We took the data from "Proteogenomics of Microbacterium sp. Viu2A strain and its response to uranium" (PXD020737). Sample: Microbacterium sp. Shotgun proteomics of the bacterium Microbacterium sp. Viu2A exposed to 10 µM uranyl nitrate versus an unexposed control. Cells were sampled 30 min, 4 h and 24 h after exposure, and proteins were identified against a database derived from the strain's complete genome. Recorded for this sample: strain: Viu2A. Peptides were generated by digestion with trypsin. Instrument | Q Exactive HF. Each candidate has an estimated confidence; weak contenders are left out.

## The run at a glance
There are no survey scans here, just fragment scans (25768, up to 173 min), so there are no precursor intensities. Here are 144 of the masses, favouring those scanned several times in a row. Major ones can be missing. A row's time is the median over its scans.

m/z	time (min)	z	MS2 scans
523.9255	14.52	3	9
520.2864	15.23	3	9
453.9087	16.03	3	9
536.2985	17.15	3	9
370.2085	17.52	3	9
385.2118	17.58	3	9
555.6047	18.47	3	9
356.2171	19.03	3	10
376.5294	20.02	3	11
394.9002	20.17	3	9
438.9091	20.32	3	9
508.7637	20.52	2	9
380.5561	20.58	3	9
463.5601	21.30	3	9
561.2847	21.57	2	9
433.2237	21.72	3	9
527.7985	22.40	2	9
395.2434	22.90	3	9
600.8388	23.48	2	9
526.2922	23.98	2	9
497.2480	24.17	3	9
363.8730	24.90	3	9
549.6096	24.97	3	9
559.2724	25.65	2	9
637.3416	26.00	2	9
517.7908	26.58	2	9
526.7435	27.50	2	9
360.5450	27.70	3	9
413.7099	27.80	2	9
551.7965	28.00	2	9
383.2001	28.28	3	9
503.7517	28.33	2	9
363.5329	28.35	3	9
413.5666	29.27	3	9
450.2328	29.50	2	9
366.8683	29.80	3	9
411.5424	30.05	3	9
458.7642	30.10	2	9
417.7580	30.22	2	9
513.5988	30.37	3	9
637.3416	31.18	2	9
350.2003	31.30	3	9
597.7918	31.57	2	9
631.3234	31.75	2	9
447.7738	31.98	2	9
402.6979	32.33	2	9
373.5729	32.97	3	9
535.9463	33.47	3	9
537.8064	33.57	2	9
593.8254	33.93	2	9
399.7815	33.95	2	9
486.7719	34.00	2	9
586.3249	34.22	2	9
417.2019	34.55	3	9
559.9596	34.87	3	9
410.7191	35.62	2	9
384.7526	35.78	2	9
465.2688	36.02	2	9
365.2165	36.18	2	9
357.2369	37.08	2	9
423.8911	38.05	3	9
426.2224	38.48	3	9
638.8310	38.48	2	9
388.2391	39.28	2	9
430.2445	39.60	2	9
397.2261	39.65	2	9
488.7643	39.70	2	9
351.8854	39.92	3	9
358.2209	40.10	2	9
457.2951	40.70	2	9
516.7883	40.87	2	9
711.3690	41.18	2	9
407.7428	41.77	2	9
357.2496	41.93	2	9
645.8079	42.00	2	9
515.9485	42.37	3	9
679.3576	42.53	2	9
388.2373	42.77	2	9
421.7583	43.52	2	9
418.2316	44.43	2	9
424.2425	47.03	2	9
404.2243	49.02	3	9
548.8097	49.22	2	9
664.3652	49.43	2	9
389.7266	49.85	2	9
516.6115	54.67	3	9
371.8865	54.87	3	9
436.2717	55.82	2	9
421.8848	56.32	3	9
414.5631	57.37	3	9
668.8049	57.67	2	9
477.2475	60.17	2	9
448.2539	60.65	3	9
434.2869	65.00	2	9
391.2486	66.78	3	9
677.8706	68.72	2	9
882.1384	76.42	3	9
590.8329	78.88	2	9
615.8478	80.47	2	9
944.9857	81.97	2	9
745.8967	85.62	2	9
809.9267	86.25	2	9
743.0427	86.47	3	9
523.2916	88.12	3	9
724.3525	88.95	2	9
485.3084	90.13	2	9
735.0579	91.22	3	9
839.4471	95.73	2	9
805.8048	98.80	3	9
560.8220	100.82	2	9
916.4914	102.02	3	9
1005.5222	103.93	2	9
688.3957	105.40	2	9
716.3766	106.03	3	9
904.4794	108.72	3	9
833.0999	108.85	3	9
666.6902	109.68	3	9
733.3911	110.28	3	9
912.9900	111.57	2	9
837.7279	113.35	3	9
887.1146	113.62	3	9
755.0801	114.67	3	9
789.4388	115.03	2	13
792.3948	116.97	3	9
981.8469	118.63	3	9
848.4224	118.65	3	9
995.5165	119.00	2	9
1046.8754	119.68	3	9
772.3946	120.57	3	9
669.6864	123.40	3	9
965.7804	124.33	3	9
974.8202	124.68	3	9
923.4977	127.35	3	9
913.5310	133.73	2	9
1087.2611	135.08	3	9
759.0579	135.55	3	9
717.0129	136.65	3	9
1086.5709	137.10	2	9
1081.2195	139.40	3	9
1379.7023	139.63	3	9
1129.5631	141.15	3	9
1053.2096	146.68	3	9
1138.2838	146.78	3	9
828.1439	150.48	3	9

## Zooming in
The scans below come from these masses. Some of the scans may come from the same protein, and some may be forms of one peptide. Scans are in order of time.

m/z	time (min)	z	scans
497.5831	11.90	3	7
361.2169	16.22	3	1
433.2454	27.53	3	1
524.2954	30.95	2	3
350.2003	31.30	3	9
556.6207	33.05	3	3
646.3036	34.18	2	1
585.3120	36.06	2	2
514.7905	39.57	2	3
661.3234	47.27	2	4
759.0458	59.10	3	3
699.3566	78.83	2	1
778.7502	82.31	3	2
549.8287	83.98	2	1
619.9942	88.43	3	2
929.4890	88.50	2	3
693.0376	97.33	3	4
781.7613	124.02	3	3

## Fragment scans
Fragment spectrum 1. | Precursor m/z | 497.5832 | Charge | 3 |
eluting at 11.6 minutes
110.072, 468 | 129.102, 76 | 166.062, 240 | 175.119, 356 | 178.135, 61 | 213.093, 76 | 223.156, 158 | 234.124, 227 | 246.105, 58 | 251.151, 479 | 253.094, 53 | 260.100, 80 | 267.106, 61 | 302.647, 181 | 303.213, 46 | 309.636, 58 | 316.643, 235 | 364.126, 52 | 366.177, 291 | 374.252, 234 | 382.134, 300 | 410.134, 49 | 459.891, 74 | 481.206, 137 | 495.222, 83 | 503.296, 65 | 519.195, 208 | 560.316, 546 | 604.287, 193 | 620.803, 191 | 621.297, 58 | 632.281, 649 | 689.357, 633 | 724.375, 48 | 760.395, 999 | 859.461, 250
Peptide: LHDEHVAEGEAKR
Confidence in the match: 99%
Protein: DivIVA domain-containing protein (NMQ05_07210, A0ACD4B9V8, Microbacterium maritypicum)
Fragment matches: 760.395 is y7, 632.281 is b5, 689.357 is y6, 560.316 is y5, 251.151 is b2, 110.072 is immonium H, 175.119 is y1, 382.134 is internal HDE, 366.177 is b3, 859.461 is y8, 316.643 is b5^2+, 374.252 is y3, 519.195 is internal HDEH, 604.287 is a5, 620.803 is y11^2+, 223.156 is a2, 481.206 is internal DEHV, 495.222 is b4, 459.891 is y12^3+, 503.296 is y4, 253.094 is internal HD, 364.126 is internal HDE-H2O, 303.213 is y2

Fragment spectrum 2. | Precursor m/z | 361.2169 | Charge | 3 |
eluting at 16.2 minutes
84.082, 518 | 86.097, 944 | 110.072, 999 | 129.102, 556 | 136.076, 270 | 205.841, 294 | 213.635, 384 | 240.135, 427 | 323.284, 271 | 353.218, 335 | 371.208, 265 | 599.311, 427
Peptide: QKILEVHSK
Confidence in the match: 90%
Protein: ATP-dependent zinc metalloprotease FtsH (ftsH, A0AAD3ZYA3, Microbacterium maritypicum)
Fragment matches: 110.072 is immonium H, 86.097 is immonium L/I, 129.102 is y1-H2O, 84.082 is immonium K-NH3, 599.311 is y5, 240.135 is b2-NH3, 353.218 is b3-NH3, 371.208 is y3

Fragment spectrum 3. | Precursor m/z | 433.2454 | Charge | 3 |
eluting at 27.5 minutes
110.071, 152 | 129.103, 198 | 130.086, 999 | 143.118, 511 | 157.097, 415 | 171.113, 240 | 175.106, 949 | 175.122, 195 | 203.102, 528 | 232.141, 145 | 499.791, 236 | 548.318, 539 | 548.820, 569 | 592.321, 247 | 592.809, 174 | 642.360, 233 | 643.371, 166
Peptide: TTPTVRPGIAER
Confidence in the match: 90%
Protein: M20/M25/M40 family metallo-hydrolase (NMQ05_03485, A0ACD4BBF7, Microbacterium maritypicum)
Fragment matches: 175.106 is a2, 548.820 is y10^2+ isotope, 548.318 is y10^2+, 203.102 is b2, 143.118 is internal GI-CO, 171.113 is internal GI, 499.791 is y9^2+, 642.360 is y6, 175.122 is y1

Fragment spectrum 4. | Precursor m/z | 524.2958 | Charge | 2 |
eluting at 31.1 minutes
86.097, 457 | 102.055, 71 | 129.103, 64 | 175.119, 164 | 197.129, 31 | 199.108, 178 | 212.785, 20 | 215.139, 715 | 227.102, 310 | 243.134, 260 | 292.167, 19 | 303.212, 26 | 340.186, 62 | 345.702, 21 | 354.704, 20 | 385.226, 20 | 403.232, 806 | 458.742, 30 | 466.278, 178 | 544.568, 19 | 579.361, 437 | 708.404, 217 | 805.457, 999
Peptide: LEPEIYKR
Confidence in the match: 99%
Protein: ABC transporter family substrate-binding protein (F6W70_09620, A0AAD4A024, Microbacterium maritypicum)
Fragment matches: 805.457 is y6, 403.232 is y6^2+, 215.139 is a2, 86.097 is immonium L/I, 579.361 is y4, 227.102 is internal EP, 243.134 is b2, 708.404 is y5, 199.108 is internal EP-CO, 466.278 is y3, 175.119 is y1, 102.055 is immonium E, 340.186 is b3, 303.212 is y2, 345.702 is y5-H2O^2+, 354.704 is y5^2+, 292.167 is internal YK

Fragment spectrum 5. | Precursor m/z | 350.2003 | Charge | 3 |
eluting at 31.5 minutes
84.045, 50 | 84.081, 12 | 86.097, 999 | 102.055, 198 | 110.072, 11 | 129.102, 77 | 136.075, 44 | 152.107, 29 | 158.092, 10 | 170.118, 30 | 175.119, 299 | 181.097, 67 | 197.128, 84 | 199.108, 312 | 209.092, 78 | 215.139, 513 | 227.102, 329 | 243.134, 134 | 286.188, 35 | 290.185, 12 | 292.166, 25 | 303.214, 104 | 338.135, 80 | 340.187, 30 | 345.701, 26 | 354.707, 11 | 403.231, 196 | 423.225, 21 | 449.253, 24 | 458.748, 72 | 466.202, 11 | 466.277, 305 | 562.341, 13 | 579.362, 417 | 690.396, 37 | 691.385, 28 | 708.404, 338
Peptide: LEPEIYKR as its M+1 isotope
Confidence in the match: 99%
Protein: ABC transporter family substrate-binding protein (F6W70_09620, A0AAD4A024, Microbacterium maritypicum)
Fragment matches: 86.097 is immonium L/I, 215.139 is a2, 579.362 is y4, 708.404 is y5, 227.102 is internal EP, 199.108 is internal EP-CO, 466.277 is y3, 175.119 is y1, 102.055 is immonium E, 403.231 is y6^2+, 243.134 is b2, 303.214 is y2, 209.092 is internal EP-H2O, 458.748 is y7-H2O^2+, 84.045 is immonium E-H2O, 136.075 is immonium Y, 690.396 is y5-H2O, 286.188 is y2-NH3, 340.187 is b3, 345.701 is y5-H2O^2+, 292.166 is internal YK, 449.253 is y3-NH3, 84.081 is immonium K-NH3, 290.185 is y4^2+, 354.707 is y5^2+, 158.092 is y1-NH3

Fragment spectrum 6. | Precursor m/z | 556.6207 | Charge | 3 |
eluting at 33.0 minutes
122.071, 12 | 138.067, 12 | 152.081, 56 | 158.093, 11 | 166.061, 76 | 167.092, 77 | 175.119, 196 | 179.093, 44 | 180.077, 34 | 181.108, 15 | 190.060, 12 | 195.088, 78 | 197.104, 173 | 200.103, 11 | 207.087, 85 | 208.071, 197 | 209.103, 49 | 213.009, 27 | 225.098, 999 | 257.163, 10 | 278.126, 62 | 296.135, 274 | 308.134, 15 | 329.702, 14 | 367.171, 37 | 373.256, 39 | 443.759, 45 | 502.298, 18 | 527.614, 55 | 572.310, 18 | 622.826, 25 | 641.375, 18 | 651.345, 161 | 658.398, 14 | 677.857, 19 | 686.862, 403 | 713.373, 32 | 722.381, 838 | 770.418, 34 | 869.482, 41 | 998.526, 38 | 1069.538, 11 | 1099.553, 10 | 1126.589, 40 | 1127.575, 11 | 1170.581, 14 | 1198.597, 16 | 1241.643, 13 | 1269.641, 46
Peptide: SHAAGTGAEVEREVVR
Confidence in the match: 99%
Protein: Histidine ammonia-lyase (hutH, A0AAD3ZXZ2, Microbacterium maritypicum)
Fragment matches: 225.098 is b2, 722.381 is y14^2+, 686.862 is y13^2+, 296.135 is b3, 175.119 is y1, 197.104 is a2, 651.345 is y12^2+, 207.087 is b2-H2O, 278.126 is b3-H2O, 209.103 is internal HA, 443.759 is y7^2+, 869.482 is y7-NH3, 1126.589 is y10-NH3, 373.256 is y3, 998.526 is y8-NH3, 367.171 is b4, 770.418 is y6-NH3, 713.373 is y14-H2O^2+, 677.857 is y13-H2O^2+, 641.375 is y5-NH3, 572.310 is y10^2+, 502.298 is y4, 181.108 is internal HA-CO, 329.702 is y5^2+, 658.398 is y5, 200.103 is internal AAG, 158.093 is y1-NH3, 257.163 is y2-NH3

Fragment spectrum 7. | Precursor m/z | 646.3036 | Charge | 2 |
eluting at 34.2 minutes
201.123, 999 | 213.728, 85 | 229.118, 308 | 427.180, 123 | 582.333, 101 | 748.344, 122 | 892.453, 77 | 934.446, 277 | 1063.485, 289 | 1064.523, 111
Peptide: DIESVEQGDTAK
Confidence in the match: 90%
Protein: ABC transporter family substrate-binding protein (F6W70_09620, A0AAD4A024, Microbacterium maritypicum)
Fragment matches: 201.123 is a2, 229.118 is b2, 1063.485 is y10, 934.446 is y9, 427.180 is b4-H2O, 748.344 is y7

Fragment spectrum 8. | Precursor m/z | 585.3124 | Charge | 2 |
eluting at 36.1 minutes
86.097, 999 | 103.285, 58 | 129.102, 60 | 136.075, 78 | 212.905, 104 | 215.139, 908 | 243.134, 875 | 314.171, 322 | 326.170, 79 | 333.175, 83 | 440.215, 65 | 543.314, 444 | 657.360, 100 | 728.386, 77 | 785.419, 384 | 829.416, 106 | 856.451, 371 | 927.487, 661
Peptide: IEAAGANPIDAK
Confidence in the match: 99%
Protein: NADP-dependent oxidoreductase (F6W70_04460, A0AAD3ZZ67, Microbacterium maritypicum)
Fragment matches: 86.097 is immonium L/I, 215.139 is a2, 243.134 is b2, 927.487 is y10, 543.314 is y5, 785.419 is y8, 856.451 is y9, 314.171 is b3, 657.360 is y6, 333.175 is y3, 326.170 is internal PID, 728.386 is y7, 440.215 is internal NPID, 129.102 is y1-H2O

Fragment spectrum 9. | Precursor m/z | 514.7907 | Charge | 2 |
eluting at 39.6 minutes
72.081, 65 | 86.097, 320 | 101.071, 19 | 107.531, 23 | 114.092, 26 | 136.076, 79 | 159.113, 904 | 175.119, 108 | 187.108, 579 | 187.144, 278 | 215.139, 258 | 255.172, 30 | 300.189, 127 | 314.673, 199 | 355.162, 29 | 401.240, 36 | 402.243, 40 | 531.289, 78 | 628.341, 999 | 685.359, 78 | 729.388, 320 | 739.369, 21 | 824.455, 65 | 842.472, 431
Peptide: SVLTPEQVR
Confidence in the match: 99%
Protein: PTS sugar transporter subunit IIA (NMQ05_06300, A0ACD4B9W2, Microbacterium maritypicum)
Fragment matches: 628.341 is y5, 159.113 is a2, 187.108 is b2, 842.472 is y7, 729.388 is y6, 86.097 is immonium L/I, 187.144 is internal LT-CO, 215.139 is internal LT, 314.673 is y5^2+, 300.189 is b3, 175.119 is y1, 531.289 is y4, 72.081 is immonium V, 824.455 is y7-H2O, 402.243 is y3, 401.240 is b4, 355.162 is internal PEQ, 101.071 is immonium Q

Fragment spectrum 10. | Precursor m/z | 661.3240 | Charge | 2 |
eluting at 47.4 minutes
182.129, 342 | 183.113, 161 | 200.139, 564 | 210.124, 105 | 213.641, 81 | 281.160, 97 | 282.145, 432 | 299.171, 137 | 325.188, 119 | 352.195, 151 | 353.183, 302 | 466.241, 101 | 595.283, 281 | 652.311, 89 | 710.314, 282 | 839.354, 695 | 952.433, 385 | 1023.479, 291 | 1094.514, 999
Peptide: QVAAIEDEYAGR
Confidence in the match: 99%
Protein: Tryptophan--tRNA ligase (trpS, A0AAJ5VDB3, Microbacterium maritypicum)
Fragment matches: 1094.514 is y10, 839.354 is y7, 200.139 is a2, 282.145 is b3-NH3, 952.433 is y8, 353.183 is b4-NH3, 1023.479 is y9, 710.314 is y6, 595.283 is y5, 352.195 is b4-H2O, 299.171 is b3, 210.124 is b2-H2O, 466.241 is y4, 281.160 is b3-H2O, 652.311 is prec-H2O^2+

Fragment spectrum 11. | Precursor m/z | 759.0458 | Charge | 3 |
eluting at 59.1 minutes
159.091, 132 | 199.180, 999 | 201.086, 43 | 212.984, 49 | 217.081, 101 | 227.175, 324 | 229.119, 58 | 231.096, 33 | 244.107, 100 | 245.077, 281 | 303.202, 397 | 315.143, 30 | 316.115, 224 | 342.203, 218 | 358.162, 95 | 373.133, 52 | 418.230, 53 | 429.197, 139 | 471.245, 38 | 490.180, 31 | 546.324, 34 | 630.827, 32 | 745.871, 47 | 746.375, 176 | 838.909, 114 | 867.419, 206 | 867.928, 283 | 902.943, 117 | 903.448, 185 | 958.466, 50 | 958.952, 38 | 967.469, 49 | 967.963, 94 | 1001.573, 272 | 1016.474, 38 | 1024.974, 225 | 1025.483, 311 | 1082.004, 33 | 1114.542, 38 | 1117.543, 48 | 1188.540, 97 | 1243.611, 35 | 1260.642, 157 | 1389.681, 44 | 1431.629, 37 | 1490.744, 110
Peptide: LLDEAGWTEGSDGIREKDGVK
Confidence in the match: 99%
Protein: ABC transporter family substrate-binding protein (F6W70_09620, A0AAD4A024, Microbacterium maritypicum)
Fragment matches: 199.180 is a2, 303.202 is y3, 227.175 is b2, 1025.483 is y19^2+ isotope, 867.928 is y16^2+ isotope, 245.077 is internal DE, 1001.573 is y9, 1024.974 is y19^2+, 316.115 is internal DEA, 342.203 is b3, 867.419 is y16^2+, 903.448 is y17^2+ isotope, 1260.642 is y12, 429.197 is internal LDEA, 159.091 is immonium W, 902.943 is y17^2+, 838.909 is y15^2+, 1490.744 is y14, 217.081 is internal DE-CO, 244.107 is internal GW, 358.162 is internal LDE, 967.963 is y18^2+ isotope, 229.119 is internal LD, 418.230 is y4, 373.133 is internal DEAG, 958.466 is y18-H2O^2+, 967.469 is y18^2+, 745.871 is y14^2+, 1389.681 is y13, 201.086 is internal EA, 958.952 is y18-NH3^2+, 471.245 is b4, 1016.474 is y19-NH3^2+, 1243.611 is y12-NH3, 546.324 is y5, 231.096 is internal TE, 630.827 is y12^2+, 315.143 is internal AGW

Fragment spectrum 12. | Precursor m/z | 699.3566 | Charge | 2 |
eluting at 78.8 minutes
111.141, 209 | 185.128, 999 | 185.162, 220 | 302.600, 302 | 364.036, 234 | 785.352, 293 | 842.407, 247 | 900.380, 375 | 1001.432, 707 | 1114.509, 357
Peptide: LAVLTDNEFYGR
Confidence in the match: 90%
Protein: Transcription-repair-coupling factor (mfd, A0AAD3ZZ97, Microbacterium maritypicum)
Fragment matches: 185.128 is b2, 1001.432 is y8, 900.380 is y7, 1114.509 is y9, 785.352 is y6

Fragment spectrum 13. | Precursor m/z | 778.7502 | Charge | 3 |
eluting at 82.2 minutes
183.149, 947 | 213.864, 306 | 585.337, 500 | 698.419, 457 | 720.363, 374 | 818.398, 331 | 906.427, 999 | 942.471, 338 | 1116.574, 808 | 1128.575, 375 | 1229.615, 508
Peptide: EKDGVKLSVVYPIWADSATQK
Confidence in the match: 60%
Protein: ABC transporter family substrate-binding protein (F6W70_09620, A0AAD4A024, Microbacterium maritypicum), if the peptide is right
Fragment matches: 906.427 is y8, 1116.574 is y10, 720.363 is y7

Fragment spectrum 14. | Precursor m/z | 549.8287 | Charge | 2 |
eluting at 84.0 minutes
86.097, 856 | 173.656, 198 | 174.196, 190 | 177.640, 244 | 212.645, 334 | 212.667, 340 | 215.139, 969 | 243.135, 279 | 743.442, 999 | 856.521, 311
Peptide: ELLSLRVPTA
Confidence in the match: 60%
Protein: DNA repair protein RecN (recN, A0A4Y4BCY9, Microbacterium maritypicum), if the peptide is right
Fragment matches: 743.442 is y7, 215.139 is a2, 86.097 is immonium L/I, 856.521 is y8, 243.135 is b2

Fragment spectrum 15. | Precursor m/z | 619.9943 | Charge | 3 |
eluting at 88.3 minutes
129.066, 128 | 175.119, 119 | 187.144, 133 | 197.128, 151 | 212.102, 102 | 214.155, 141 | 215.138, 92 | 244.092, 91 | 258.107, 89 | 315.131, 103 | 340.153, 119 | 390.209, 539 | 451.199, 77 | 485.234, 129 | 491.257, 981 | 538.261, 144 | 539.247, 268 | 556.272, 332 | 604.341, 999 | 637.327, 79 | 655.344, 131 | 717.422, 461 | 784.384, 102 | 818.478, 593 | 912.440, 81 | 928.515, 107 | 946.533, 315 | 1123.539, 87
Peptide: QIDQAVEQGATLLTGGTR
Confidence in the match: 99%
Protein: NAD-dependent succinate-semialdehyde dehydrogenase (F6W70_03230, A0AAD3X368, Microbacterium maritypicum)
Fragment matches: 604.341 is y6, 491.257 is y5, 818.478 is y8, 390.209 is y4, 717.422 is y7, 556.272 is b5, 946.533 is y10, 539.247 is b5-NH3, 197.128 is internal TL-H2O, 538.261 is b5-H2O, 214.155 is a2, 187.144 is internal TL-CO, 655.344 is b6, 485.234 is b4, 129.066 is internal GA, 175.119 is y1, 340.153 is b3-NH3, 928.515 is y10-H2O, 315.131 is internal DQA, 784.384 is b7, 215.138 is internal TL, 244.092 is internal DQ, 258.107 is internal EQ, 1123.539 is b11-H2O, 912.440 is b8, 637.327 is b6-H2O

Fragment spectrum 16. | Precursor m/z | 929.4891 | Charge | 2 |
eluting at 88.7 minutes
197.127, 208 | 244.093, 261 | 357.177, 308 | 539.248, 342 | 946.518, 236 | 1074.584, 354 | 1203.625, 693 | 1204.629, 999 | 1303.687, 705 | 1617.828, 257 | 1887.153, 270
Peptide: QIDQAVEQGATLLTGGTR
Confidence in the match: 60%
Protein: NAD-dependent succinate-semialdehyde dehydrogenase (F6W70_03230, A0AAD3X368, Microbacterium maritypicum), if the peptide is right
Fragment matches: 1204.629 is y12 isotope, 1203.625 is y12, 1074.584 is y11, 539.248 is b5-NH3, 357.177 is b3, 244.093 is internal DQ, 946.518 is y10

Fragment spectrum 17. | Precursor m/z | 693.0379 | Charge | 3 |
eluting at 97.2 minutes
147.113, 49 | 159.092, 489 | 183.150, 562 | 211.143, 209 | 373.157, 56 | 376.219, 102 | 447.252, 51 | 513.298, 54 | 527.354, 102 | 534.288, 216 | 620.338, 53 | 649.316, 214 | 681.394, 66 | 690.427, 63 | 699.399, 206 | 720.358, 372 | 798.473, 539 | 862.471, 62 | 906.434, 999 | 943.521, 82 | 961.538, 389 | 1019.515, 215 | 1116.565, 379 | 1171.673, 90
Peptide: DGVKLSVVYPIWADSATQK
Confidence in the match: 99%
Protein: ABC transporter family substrate-binding protein (F6W70_09620, A0AAD4A024, Microbacterium maritypicum)
Fragment matches: 906.434 is y8, 183.150 is internal PI-CO, 798.473 is b8, 159.092 is immonium W, 961.538 is b9, 1116.565 is y10, 720.358 is y7, 534.288 is y5, 1019.515 is y9, 649.316 is y6, 211.143 is internal PI, 699.399 is b7, 376.219 is y3, 1171.673 is b11, 943.521 is b9-H2O, 681.394 is b7-H2O, 513.298 is b5, 447.252 is y4, 147.113 is y1

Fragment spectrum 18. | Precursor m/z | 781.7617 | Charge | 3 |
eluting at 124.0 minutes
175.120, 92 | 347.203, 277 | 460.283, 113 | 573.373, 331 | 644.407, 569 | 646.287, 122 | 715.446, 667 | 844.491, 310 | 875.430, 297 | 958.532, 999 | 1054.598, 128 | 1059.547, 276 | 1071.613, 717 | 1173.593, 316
Peptide: KTPGFTGADLANVLNEAALLTAR
Confidence in the match: 99%
Protein: ATP-dependent zinc metalloprotease FtsH (ftsH, A0AAD3ZYA3, Microbacterium maritypicum)
Fragment matches: 958.532 is y9, 1071.613 is y10, 715.446 is y7, 644.407 is y6, 573.373 is y5, 1173.593 is b12, 844.491 is y8, 875.430 is b9, 347.203 is y3, 1059.547 is b11, 1054.598 is y10-NH3, 460.283 is y4, 175.120 is y1

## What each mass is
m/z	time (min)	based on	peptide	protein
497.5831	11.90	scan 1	LHDEHVAEGEAKR	DivIVA domain-containing protein (A0ACD4B9V8)
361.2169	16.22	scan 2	QKILEVHSK	ftsH
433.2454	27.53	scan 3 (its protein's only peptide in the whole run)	TTPTVRPGIAER	M20/M25/M40 family metallo-hydrolase (A0ACD4BBF7) (rests on one peptide)
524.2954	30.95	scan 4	LEPEIYKR	ABC transporter family substrate-binding protein (A0AAD4A024)
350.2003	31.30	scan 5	LEPEIYKR as its M+1 isotope	ABC transporter family substrate-binding protein (A0AAD4A024)
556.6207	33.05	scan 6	SHAAGTGAEVEREVVR	hutH
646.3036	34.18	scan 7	DIESVEQGDTAK	ABC transporter family substrate-binding protein (A0AAD4A024)
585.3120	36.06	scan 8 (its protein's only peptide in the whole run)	IEAAGANPIDAK	NADP-dependent oxidoreductase (A0AAD3ZZ67) (rests on one peptide)
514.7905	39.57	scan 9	SVLTPEQVR	PTS sugar transporter subunit IIA (A0ACD4B9W2)
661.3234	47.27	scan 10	QVAAIEDEYAGR	trpS
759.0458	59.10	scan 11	LLDEAGWTEGSDGIREKDGVK	ABC transporter family substrate-binding protein (A0AAD4A024)
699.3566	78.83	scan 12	LAVLTDNEFYGR	mfd
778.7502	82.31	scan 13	EKDGVKLSVVYPIWADSATQK (uncertain)	ABC transporter family substrate-binding protein (A0AAD4A024), if the peptide is right
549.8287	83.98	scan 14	ELLSLRVPTA (uncertain)	recN, if the peptide is right
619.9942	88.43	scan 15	QIDQAVEQGATLLTGGTR	NAD-dependent succinate-semialdehyde dehydrogenase (A0AAD3X368)
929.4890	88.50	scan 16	QIDQAVEQGATLLTGGTR (uncertain)	NAD-dependent succinate-semialdehyde dehydrogenase (A0AAD3X368), if the peptide is right
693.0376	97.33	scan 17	DGVKLSVVYPIWADSATQK	ABC transporter family substrate-binding protein (A0AAD4A024)
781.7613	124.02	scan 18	KTPGFTGADLANVLNEAALLTAR	ftsH

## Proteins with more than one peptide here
- Scans 2 and 18: 2 peptides of ATP-dependent zinc metalloprotease FtsH (ftsH, A0AAD3ZYA3, Microbacterium maritypicum). These scans cover residues 340-348 and 364-386 of its 666 residues.
- Scans 4, 5, 7, 11 and 17: 4 peptides of ABC transporter family substrate-binding protein (F6W70_09620, A0AAD4A024, Microbacterium maritypicum). These scans cover residues 169-180, 384-419 and 517-524 of its 569 residues. Scan 13 may belong here too.